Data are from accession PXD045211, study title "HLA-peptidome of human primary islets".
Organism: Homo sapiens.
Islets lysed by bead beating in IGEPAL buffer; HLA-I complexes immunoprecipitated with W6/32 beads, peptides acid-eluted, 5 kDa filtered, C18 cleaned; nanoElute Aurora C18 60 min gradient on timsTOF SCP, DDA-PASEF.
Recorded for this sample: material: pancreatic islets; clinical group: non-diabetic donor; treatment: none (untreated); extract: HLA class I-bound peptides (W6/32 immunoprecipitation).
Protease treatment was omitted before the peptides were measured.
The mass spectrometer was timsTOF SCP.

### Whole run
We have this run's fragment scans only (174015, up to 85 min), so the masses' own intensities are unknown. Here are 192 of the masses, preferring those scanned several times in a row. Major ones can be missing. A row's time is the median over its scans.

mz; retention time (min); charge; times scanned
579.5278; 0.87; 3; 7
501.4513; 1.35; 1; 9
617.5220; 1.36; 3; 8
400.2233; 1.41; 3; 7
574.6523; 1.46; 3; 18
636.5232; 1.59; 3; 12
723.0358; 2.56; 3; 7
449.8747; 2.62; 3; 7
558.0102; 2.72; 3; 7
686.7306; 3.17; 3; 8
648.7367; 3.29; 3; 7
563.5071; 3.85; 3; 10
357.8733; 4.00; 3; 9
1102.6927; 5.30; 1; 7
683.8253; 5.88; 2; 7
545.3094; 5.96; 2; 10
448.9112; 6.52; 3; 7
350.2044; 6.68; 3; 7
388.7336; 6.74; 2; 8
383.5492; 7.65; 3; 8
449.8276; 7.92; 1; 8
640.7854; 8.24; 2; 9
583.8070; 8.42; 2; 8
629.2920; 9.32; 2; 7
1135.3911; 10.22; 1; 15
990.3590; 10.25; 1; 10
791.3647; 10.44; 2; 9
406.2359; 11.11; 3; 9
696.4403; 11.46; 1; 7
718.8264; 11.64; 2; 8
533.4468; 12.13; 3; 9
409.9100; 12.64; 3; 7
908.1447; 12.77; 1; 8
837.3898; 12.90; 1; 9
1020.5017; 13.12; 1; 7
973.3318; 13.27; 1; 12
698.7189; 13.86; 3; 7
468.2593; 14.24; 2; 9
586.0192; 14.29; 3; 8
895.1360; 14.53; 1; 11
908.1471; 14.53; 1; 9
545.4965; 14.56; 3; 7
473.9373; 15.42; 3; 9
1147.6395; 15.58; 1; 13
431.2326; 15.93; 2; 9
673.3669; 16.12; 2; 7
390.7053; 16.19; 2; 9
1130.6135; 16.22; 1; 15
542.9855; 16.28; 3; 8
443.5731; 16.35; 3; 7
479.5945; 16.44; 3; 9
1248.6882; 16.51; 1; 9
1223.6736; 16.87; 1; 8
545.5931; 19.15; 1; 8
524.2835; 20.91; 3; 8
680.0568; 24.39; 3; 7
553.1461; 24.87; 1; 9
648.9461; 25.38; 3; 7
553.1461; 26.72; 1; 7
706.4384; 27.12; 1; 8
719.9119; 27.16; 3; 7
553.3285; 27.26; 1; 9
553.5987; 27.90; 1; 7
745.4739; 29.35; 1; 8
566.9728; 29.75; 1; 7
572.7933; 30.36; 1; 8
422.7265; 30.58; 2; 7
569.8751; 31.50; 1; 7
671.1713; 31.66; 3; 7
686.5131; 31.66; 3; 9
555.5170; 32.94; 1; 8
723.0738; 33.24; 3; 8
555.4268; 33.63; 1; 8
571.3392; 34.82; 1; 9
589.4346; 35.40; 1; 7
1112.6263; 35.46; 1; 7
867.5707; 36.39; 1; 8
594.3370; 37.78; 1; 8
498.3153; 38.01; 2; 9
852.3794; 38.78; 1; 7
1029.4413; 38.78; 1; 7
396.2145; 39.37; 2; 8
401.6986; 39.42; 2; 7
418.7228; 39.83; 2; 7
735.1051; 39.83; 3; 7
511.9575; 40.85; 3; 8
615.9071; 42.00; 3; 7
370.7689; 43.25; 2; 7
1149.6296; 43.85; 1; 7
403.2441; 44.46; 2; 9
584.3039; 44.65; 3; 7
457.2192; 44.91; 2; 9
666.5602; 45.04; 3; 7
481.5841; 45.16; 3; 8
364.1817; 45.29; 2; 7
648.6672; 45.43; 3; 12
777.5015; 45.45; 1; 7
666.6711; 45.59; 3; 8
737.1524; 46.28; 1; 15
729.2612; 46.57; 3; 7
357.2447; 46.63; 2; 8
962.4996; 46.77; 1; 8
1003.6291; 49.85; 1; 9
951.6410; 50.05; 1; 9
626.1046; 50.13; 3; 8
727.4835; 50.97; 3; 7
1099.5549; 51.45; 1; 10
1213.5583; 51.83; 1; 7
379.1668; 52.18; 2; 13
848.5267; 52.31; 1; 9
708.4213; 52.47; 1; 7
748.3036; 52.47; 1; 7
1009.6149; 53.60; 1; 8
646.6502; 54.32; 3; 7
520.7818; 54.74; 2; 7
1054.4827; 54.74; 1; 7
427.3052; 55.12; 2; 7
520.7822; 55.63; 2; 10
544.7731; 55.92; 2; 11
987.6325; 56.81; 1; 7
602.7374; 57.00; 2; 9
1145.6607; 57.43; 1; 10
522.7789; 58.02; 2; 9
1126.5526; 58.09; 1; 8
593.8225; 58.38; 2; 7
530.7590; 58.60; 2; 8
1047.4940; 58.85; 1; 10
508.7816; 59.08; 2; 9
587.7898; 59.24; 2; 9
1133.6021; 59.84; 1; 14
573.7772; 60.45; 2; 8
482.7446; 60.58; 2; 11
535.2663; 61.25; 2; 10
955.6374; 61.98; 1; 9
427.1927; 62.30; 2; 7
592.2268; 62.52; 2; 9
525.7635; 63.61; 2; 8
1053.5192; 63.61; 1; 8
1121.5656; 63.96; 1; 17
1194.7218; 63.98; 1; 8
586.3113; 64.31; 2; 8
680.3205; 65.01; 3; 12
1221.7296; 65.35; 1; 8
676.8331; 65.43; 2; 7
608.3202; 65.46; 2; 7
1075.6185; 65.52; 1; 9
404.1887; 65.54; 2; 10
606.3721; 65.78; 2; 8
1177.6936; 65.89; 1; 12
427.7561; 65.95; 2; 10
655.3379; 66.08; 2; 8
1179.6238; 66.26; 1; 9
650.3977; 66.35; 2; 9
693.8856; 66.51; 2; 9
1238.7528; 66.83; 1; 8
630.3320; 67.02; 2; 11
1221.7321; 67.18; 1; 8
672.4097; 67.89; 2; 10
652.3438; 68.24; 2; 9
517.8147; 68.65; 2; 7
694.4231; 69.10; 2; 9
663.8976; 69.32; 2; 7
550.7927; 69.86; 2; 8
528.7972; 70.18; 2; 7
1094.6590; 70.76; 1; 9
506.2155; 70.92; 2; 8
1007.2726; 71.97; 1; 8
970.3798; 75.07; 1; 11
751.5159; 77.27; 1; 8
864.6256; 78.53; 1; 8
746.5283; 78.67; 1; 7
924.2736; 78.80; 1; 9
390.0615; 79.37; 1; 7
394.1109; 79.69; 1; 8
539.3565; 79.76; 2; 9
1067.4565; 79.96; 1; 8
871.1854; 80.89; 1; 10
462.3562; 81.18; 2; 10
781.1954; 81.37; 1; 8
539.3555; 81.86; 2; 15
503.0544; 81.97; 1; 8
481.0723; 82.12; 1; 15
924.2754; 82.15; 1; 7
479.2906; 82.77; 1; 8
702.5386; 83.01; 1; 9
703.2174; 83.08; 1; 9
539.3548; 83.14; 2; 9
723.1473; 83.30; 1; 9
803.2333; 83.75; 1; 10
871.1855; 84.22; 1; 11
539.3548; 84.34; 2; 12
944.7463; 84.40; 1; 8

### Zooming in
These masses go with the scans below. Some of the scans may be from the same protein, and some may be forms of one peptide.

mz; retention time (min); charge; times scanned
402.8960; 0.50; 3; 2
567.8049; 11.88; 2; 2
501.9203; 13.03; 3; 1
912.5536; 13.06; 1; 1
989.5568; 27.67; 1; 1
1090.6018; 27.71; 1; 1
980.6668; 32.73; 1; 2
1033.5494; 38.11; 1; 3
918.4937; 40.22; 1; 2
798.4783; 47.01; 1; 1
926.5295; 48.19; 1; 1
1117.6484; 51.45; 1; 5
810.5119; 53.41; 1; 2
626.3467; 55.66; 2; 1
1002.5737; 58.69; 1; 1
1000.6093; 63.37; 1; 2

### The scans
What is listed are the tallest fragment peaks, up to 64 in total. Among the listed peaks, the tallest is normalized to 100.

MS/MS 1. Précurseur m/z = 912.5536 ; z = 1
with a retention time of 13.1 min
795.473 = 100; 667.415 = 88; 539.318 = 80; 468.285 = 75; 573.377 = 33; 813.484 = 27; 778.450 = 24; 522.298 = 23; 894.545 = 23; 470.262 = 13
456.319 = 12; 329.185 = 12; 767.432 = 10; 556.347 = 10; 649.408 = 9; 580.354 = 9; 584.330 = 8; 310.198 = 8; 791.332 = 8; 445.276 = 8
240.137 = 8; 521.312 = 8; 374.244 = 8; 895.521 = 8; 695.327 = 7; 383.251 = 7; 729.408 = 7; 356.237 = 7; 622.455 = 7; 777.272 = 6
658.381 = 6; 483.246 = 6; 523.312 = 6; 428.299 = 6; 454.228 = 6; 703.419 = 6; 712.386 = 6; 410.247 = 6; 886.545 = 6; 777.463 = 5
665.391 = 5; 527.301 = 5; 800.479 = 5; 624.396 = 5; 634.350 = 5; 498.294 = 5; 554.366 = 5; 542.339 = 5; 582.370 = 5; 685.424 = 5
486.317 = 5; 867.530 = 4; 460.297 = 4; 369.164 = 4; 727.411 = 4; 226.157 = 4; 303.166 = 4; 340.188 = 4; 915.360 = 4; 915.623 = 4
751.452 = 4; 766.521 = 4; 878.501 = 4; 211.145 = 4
Interpreted peaks: y3 at 374.244, y4 at 445.276, y5 at 573.377, b2 at 211.145, b3 at 340.188, b4 at 468.285, b5 at 539.318, b6 at 667.415, b7 at 795.473, y5-17 at 556.347, b5-18 at 521.312, b5-17 at 522.298, b6-18 at 649.408, b7-18 at 777.463, b7-17 at 778.450, parent-18 at 894.545, parent-17 at 895.521, int EKA at 329.185
Top hit: PLEKAKQV
Probability correct: 99%
Source protein: YTH domain-containing family protein 1 (YTHDF1, Q9BYJ9) (or a close relative)

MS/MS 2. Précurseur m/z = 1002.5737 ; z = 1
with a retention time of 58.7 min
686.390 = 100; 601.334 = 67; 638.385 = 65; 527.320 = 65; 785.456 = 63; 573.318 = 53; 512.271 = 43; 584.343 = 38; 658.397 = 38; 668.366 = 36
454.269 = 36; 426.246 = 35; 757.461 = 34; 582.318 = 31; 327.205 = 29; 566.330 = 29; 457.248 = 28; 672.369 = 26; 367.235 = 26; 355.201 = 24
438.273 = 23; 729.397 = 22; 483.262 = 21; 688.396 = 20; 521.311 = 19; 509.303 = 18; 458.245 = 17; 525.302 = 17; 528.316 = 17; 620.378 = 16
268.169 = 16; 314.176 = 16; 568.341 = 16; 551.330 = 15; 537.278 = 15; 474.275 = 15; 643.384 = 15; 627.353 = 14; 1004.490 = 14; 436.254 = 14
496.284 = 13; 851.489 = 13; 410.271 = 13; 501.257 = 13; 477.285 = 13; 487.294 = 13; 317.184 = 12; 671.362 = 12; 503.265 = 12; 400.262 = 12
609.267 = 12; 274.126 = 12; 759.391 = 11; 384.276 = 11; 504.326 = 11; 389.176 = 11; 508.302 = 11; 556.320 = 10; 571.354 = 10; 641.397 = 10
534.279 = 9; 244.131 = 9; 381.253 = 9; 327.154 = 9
Interpreted peaks: y3 at 317.184, y5 at 527.320, y6 at 584.343, b7 at 686.390, b8 at 785.456, b5-18 at 458.245, a7 at 658.397, a8 at 757.461, int GPL at 268.169, int SGPL at 355.201, int GPLV at 367.235, int PLVQ at 438.273, y5 iso1 at 528.316
Top hit: ALFSGPLVQA
Probability correct: 99%
Source protein: Talin rod domain-containing protein 1 (TLNRD1, Q9H1K6)

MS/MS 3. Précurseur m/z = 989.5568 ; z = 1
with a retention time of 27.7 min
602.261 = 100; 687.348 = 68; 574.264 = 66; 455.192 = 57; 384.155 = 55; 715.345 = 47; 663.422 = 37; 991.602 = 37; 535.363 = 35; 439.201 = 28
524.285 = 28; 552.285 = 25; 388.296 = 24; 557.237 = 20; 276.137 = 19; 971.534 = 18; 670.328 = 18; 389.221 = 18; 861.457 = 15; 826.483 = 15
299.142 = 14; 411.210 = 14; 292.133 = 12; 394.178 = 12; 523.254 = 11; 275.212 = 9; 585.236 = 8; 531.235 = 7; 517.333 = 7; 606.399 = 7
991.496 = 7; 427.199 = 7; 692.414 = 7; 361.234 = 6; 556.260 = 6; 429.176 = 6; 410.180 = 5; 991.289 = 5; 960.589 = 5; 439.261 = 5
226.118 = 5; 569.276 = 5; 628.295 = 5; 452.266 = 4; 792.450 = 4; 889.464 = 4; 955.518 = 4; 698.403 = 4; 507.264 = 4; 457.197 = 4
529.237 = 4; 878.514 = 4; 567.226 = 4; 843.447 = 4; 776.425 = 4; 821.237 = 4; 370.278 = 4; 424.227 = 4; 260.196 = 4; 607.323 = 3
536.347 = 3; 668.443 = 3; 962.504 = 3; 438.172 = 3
Interpreted peaks: y2 at 275.212, y3 at 388.296, y4 at 535.363, y5 at 606.399, y6 at 663.422, y7 at 826.483, b3 at 384.155, b4 at 455.192, b5 at 602.261, b6 at 715.345, b7 at 843.447, y3-18 at 370.278, a2 at 299.142, a4 at 427.199, a5 at 574.264, a6 at 687.348, parent-18 at 971.534, int GAF at 276.137, int YGA at 292.133, int GAFI at 389.221, int YGAF at 439.201
Top hit: YYGAFIKK
Probability correct: 99%
Source protein: TRAF2 and NCK-interacting protein kinase (TNIK, Q9UKE5) (or a close relative)

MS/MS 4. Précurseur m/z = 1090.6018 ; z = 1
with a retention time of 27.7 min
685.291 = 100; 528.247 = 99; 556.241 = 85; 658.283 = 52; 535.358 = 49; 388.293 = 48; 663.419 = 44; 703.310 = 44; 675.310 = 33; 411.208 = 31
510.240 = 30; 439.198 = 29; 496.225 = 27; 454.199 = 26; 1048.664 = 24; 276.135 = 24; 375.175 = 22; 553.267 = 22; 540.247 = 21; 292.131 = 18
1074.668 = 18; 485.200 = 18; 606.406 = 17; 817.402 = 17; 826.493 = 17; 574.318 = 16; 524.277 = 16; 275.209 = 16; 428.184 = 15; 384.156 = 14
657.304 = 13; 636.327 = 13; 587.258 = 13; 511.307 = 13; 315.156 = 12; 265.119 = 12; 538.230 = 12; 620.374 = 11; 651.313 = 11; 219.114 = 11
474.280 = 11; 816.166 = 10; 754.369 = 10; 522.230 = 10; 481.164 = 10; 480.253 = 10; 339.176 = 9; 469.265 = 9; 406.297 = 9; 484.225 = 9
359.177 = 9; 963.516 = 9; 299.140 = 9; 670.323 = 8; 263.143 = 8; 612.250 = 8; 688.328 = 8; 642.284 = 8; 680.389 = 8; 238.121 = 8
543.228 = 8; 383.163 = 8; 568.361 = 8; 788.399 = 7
Relative to scan 3, the neutral mass is about 101.04 Da heavier. Recurring here: scan 3's y2, y3, y4, y5, y6 and y7. Shifted by that mass: scan 3's b3 to 485.200 (b4 here), b4 to 556.241 (b5 here), b5 to 703.310 (b6 here).
Interpreted peaks: y2 at 275.209, y3 at 388.293, y4 at 535.358, y5 at 606.406, y6 at 663.419, y7 at 826.493, b2 at 265.119, b3 at 428.184, b4 at 485.200, b5 at 556.241, b6 at 703.310, b5-18 at 538.230, b6-18 at 685.291, a5 at 528.247, a6 at 675.310, int GAF at 276.135, int YGA at 292.131, int YYG at 384.156, int YGAF at 439.198
Top hit: TYYGAFIKK
Probability correct: 99%
Source protein: TRAF2 and NCK-interacting protein kinase (TNIK, Q9UKE5) (or a close relative)

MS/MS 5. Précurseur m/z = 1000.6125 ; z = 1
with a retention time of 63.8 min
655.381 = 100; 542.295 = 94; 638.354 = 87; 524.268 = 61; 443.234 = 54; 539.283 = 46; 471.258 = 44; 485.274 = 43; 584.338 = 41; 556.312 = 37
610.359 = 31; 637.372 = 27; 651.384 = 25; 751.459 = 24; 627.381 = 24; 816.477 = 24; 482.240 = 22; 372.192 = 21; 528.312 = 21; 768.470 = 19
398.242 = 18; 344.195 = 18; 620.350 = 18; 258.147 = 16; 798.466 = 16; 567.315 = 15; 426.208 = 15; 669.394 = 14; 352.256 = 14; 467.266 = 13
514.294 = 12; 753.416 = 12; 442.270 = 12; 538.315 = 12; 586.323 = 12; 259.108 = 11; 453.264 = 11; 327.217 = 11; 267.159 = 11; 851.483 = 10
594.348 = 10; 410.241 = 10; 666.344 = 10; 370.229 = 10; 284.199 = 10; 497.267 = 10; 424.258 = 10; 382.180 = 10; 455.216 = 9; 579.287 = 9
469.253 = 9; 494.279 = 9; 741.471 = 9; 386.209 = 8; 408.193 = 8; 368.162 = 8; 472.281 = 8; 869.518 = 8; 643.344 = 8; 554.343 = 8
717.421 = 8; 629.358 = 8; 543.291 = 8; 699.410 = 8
Interpreted peaks: y7 at 717.421, y8 at 816.477, b3 at 284.199, b4 at 398.242, b5 at 485.274, b6 at 542.295, b7 at 655.381, b8 at 768.470, b9 at 869.518, y7-18 at 699.410, y8-18 at 798.466, b5-18 at 467.266, b7-18 at 637.372, b7-17 at 638.354, a6 at 514.294, a7 at 627.381, int SGI at 258.147, int NSG at 259.108, int NSGI at 372.192, b6 iso1 at 543.291
Top hit: ALVNSGILTI
Probability correct: 99%
Source protein: Zinc finger X-linked protein ZXDA (ZXDA, P98168) (or a close relative)

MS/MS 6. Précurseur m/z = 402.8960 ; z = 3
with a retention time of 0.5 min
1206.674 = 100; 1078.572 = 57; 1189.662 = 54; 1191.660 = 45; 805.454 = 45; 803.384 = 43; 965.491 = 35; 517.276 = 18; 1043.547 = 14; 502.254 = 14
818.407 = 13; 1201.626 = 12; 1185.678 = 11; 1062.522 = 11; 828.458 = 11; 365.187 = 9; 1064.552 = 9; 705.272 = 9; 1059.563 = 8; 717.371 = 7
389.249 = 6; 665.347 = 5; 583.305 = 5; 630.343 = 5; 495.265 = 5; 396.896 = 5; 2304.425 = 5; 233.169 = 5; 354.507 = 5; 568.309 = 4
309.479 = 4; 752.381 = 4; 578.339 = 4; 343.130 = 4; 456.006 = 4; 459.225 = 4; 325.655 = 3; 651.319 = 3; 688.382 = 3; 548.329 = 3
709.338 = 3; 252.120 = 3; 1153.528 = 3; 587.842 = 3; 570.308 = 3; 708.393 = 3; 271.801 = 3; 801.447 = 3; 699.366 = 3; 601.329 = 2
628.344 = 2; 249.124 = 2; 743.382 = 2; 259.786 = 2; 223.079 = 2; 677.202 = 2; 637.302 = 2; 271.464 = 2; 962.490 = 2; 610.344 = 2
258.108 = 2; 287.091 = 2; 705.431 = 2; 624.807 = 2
Interpreted peaks: y3 at 365.187, y4 at 502.254, y5 at 630.343, y6 at 717.371, y7 at 818.407, y8 at 965.491, y9 at 1078.572, b3 at 389.249, b6 at 705.431, y6-18 at 699.366, b9-17 at 1043.547, parent-18^3 at 396.896, parent at 1206.674
Top hit: KLFTSKHSMK
Probability correct: 99%
Source protein: Zinc finger X-linked protein ZXDA (ZXDA, P98168) (or a close relative)

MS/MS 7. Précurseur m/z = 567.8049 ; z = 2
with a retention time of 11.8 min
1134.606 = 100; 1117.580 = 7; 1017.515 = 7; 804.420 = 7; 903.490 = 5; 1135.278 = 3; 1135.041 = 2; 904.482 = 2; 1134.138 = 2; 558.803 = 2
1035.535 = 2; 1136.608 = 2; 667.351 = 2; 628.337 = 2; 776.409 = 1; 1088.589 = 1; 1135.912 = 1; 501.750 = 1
Interpreted peaks: b6 at 667.351, b7 at 804.420, b8 at 903.490, b9 at 1017.515, y7-18 at 776.409, parent-18^2 at 558.803, parent at 1134.606, b8 iso1 at 904.482
Top hit: RPSQPTHVNV
Probability correct: 90%
Source protein: Transmembrane protein 176B (TMEM176B, Q3YBM2)

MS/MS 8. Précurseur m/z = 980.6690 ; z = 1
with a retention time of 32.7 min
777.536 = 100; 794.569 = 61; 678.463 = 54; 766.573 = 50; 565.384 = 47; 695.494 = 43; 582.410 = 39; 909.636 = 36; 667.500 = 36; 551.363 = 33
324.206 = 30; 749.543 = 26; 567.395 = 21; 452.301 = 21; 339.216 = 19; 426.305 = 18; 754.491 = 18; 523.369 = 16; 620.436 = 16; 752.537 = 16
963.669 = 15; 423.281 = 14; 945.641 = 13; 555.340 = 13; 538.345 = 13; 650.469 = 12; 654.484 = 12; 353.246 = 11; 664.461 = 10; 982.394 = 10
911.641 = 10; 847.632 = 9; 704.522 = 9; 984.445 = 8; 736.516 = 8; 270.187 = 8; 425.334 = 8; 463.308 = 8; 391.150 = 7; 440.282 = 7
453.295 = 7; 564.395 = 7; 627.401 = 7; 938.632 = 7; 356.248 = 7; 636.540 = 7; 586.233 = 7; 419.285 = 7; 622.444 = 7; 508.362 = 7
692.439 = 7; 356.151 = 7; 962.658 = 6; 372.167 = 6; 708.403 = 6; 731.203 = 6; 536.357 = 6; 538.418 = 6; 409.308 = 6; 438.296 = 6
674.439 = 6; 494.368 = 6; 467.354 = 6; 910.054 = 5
Interpreted peaks: y7 at 754.491, b4 at 426.305, b5 at 582.410, b6 at 695.494, b7 at 794.569, y5-17 at 538.345, b5-18 at 564.395, b5-17 at 565.384, b6-17 at 678.463, b7-17 at 777.536, a6 at 667.500, a7 at 766.573, parent-18 at 962.658
Top hit: LLKARLVPA
Probability correct: 99%
Source protein: Protein FAM171B (FAM171B, Q6P995)

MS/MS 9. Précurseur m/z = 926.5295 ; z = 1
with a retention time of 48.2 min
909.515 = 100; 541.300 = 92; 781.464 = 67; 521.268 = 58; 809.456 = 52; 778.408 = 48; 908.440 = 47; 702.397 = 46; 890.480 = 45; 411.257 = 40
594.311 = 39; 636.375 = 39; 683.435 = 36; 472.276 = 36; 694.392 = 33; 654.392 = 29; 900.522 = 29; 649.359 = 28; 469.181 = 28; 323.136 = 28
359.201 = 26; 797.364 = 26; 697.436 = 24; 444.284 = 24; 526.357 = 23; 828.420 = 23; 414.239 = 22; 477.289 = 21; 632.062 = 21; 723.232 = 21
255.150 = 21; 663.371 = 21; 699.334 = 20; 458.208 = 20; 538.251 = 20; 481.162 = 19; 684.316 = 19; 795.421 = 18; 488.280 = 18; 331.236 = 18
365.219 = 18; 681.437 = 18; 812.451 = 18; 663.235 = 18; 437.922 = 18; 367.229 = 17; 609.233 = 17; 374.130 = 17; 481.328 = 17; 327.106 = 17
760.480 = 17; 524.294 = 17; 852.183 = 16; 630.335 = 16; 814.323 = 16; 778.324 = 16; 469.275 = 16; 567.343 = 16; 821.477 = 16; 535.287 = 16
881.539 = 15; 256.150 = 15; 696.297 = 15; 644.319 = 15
Interpreted peaks: y2 at 255.150, y6 at 681.437, b4 at 359.201, b5 at 472.276, b8 at 809.456, b6-18 at 541.300, b7-18 at 654.392, a5 at 444.284, a8 at 781.464, parent-17 at 909.515
Top hit: ASSLLSLHV
Probability correct: 95%
Source protein: Cdc42 effector protein 2 (CDC42EP2, O14613)

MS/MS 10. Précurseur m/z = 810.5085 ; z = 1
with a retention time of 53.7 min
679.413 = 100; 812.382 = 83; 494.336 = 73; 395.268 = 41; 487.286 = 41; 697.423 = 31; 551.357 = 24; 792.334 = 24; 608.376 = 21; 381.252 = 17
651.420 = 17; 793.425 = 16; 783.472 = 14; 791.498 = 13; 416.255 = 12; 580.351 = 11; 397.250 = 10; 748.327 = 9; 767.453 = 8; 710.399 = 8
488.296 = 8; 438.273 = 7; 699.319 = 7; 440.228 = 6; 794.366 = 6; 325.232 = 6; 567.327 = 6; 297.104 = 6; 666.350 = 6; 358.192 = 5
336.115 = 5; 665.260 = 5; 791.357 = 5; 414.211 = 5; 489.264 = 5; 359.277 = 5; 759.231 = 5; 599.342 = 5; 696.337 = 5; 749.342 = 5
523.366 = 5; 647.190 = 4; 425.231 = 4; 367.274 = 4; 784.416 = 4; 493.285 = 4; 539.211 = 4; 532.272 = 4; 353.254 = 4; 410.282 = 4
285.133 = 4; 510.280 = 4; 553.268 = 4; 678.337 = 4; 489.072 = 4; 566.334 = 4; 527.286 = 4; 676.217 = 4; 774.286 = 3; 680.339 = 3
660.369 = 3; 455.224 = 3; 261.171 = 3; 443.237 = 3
Interpreted peaks: y5 at 416.255, y6 at 487.286, y8 at 697.423, b4 at 395.268, b5 at 494.336, b6 at 551.357, b7 at 608.376, b8 at 679.413, a4 at 367.274, a6 at 523.366, a8 at 651.420, int PIAV at 381.252, int PIAVG at 438.273, y6 iso1 at 488.296
Top hit: IPIAVGGAL
Probability correct: 99%
Source protein: Lysosome-associated membrane glycoprotein 1 (LAMP1, P11279)

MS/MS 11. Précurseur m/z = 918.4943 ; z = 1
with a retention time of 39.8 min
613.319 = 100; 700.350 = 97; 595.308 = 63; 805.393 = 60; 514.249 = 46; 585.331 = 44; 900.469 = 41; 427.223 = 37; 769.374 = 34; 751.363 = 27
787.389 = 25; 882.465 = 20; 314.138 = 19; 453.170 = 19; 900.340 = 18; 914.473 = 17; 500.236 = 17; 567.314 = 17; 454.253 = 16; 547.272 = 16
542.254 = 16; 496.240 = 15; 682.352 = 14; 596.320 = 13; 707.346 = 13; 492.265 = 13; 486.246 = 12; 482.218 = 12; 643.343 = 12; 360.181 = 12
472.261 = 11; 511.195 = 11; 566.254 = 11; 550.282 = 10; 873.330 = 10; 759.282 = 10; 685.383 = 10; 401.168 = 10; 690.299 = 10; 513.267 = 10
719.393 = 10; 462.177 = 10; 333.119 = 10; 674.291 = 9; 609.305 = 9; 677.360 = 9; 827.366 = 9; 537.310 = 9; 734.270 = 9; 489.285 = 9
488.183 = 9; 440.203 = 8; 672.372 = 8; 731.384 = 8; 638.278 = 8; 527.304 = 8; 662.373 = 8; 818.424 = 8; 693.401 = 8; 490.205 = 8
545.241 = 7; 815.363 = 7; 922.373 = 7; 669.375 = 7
Interpreted peaks: y5 at 492.265, y8 at 805.393, b4 at 427.223, b5 at 514.249, b6 at 613.319, b7 at 700.350, b8 at 787.389, b5-18 at 496.240, b6-18 at 595.308, b8-18 at 769.374, a6 at 585.331, parent-18 at 900.469, int PSE at 314.138, int PSES at 401.168, int PSESV at 500.236, b6-18 iso1 at 596.320
Top hit: LPSESVSSL
Probability correct: 95%
Source protein: Protein Niban 1 (NIBAN1, Q9BZQ8)

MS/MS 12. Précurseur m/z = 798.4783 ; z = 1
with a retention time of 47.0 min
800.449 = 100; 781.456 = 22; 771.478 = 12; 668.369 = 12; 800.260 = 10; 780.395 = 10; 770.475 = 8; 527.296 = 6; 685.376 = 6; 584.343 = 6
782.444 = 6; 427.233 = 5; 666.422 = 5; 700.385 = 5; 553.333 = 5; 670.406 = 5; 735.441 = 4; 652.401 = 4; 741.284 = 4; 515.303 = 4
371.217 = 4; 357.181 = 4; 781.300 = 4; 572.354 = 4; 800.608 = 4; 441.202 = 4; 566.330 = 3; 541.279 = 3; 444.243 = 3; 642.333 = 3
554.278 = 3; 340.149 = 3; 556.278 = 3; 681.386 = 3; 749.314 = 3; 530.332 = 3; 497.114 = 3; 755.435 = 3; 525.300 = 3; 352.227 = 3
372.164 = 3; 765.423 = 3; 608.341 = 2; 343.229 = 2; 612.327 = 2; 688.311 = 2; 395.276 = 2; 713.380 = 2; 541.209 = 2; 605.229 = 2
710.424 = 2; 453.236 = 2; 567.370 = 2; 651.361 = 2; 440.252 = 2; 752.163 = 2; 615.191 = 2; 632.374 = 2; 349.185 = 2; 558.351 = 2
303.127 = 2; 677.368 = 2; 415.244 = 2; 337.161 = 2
Interpreted peaks: y8 at 685.376, b4 at 371.217, b6 at 525.300, b8 at 681.386, y7-18 at 554.278, a4 at 343.229, parent-17 at 781.456
Top hit: LLGSGPGVV
Probability correct: 90%
Source protein: Zinc finger X-linked protein ZXDA (ZXDA, P98168)

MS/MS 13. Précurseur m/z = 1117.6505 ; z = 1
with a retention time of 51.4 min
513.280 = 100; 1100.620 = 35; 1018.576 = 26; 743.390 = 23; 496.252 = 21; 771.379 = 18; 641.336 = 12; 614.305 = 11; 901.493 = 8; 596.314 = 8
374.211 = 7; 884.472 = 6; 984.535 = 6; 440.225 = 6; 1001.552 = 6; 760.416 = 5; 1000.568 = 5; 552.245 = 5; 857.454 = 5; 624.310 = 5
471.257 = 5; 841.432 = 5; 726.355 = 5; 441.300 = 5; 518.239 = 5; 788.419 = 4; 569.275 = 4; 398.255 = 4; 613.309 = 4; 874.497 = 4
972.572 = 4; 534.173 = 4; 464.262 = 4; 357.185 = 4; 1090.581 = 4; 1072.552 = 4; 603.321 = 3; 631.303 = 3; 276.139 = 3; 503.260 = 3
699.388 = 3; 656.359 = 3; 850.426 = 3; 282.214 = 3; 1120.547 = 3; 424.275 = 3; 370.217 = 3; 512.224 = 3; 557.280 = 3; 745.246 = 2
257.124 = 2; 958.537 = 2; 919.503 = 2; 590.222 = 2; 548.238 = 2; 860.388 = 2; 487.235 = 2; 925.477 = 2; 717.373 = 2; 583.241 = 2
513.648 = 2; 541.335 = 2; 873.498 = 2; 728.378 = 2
Interpreted peaks: b3 at 398.255, b4 at 513.280, b5 at 641.336, b6 at 788.419, b7 at 901.493, b8 at 1000.568, b4-17 at 496.252, b5-17 at 624.310, b6-17 at 771.379, b7-17 at 884.472, a6 at 760.416, a7 at 873.498, a8 at 972.572, parent-17 at 1100.620, int QF at 276.139, int QID at 357.185
Top hit: RQIDQFLVV
Probability correct: 99%
Source protein: Metastasis-associated protein MTA2 (MTA2, O94776) (or a close relative)

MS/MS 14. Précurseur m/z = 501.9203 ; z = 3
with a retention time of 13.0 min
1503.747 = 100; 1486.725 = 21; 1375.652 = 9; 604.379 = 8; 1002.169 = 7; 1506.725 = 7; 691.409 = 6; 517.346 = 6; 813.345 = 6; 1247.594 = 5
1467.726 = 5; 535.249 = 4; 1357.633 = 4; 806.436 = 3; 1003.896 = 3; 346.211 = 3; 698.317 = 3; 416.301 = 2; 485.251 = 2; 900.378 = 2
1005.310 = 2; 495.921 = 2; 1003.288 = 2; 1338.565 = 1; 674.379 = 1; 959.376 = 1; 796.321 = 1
Interpreted peaks: y3 at 416.301, y4 at 517.346, y5 at 604.379, y6 at 691.409, y6^2 at 346.211, y7 at 806.436, y8^2 at 485.251, y10 at 1247.594, y11 at 1375.652, b4 at 535.249, b5 at 698.317, b6 at 813.345, b7 at 900.378, b11 at 1357.633, y6-17 at 674.379, b6-17 at 796.321, parent-18^3 at 495.921, parent at 1503.747
Top hit: KQYDYDSSTIRK
Probability correct: 99%
Source protein: Protein Niban 1 (NIBAN1, Q9BZQ8)

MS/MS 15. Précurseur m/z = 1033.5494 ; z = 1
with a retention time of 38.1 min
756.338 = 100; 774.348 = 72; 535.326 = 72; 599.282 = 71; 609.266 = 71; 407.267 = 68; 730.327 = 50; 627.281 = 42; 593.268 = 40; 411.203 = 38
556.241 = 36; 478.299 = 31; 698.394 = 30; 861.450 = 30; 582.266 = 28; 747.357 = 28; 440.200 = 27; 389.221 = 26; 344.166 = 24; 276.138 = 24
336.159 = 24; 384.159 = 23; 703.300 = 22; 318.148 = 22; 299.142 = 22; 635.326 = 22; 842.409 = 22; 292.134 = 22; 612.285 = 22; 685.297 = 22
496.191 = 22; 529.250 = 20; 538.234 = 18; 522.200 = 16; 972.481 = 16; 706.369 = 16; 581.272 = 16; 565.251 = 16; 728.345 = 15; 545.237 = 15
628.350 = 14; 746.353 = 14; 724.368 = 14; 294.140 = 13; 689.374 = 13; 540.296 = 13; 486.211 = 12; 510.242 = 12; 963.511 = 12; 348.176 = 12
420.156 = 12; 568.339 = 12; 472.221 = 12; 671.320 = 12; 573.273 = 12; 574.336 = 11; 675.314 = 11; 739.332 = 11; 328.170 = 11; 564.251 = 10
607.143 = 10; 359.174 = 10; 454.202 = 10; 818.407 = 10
Interpreted peaks: y3 at 407.267, y4 at 478.299, y5 at 535.326, y6 at 698.394, y7 at 861.450, b3 at 336.159, b5 at 556.241, b6 at 627.281, b7 at 774.348, b5-18 at 538.234, b6-18 at 609.266, b7-18 at 756.338, a6 at 599.282, a7 at 746.353, int GAF at 276.138, int YGA at 292.134, int YYG at 384.159, int GAFI at 389.221
Top hit: ATYYGAFIK
Probability correct: 99%
Source protein: TRAF2 and NCK-interacting protein kinase (TNIK, Q9UKE5) (or a close relative)

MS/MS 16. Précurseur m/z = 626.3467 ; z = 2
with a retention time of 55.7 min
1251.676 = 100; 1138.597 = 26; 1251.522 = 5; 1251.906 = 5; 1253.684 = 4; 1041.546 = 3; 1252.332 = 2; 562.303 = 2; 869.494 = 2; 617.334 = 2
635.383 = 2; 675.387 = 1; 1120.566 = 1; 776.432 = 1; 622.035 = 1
Interpreted peaks: y5 at 635.383, y7 at 869.494, y9 at 1041.546, y10 at 1138.597, parent-18^2 at 617.334, parent at 1251.676
Top hit: LPGDSFYIRAL
Probability correct: 99%
Source protein: Disks large homolog 5 (DLG5, Q8TDM6)

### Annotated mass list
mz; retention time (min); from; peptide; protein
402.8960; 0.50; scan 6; KLFTSKHSMK; ZXDA (or a close relative)
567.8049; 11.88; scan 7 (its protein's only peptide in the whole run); RPSQPTHVNV; TMEM176B (rests on one peptide)
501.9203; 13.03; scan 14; KQYDYDSSTIRK; NIBAN1
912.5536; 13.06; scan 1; PLEKAKQV; YTHDF1 (or a close relative)
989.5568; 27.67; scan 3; YYGAFIKK; TNIK (or a close relative)
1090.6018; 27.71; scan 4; TYYGAFIKK; TNIK (or a close relative)
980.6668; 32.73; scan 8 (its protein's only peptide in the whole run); LLKARLVPA; FAM171B (rests on one peptide)
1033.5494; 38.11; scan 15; ATYYGAFIK; TNIK (or a close relative)
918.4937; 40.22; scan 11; LPSESVSSL; NIBAN1
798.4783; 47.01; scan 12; LLGSGPGVV; ZXDA
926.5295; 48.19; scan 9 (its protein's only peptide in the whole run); ASSLLSLHV; CDC42EP2 (rests on one peptide)
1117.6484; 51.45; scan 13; RQIDQFLVV; MTA2 (or a close relative)
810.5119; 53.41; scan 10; IPIAVGGAL; LAMP1
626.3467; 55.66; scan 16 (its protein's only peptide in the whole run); LPGDSFYIRAL; DLG5 (rests on one peptide)
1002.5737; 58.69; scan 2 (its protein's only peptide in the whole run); ALFSGPLVQA; TLNRD1 (rests on one peptide)
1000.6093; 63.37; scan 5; ALVNSGILTI; ZXDA (or a close relative)

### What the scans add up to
- Scans 3, 4 and 15: 3 peptides of TRAF2 and NCK-interacting protein kinase (TNIK, Q9UKE5). These scans cover residues 83-92 of its 1360 residues. Each could also come from a close relative.
- Scans 5, 6 and 12: 3 peptides of Zinc finger X-linked protein ZXDA (ZXDA, P98168). These scans cover residues 257-265, 552-561 and 622-631 of its 799 residues. 2 of the peptides could also come from a close relative.
- Scans 11 and 14: 2 peptides of Protein Niban 1 (NIBAN1, Q9BZQ8). These scans cover residues 482-493 and 575-583 of its 928 residues.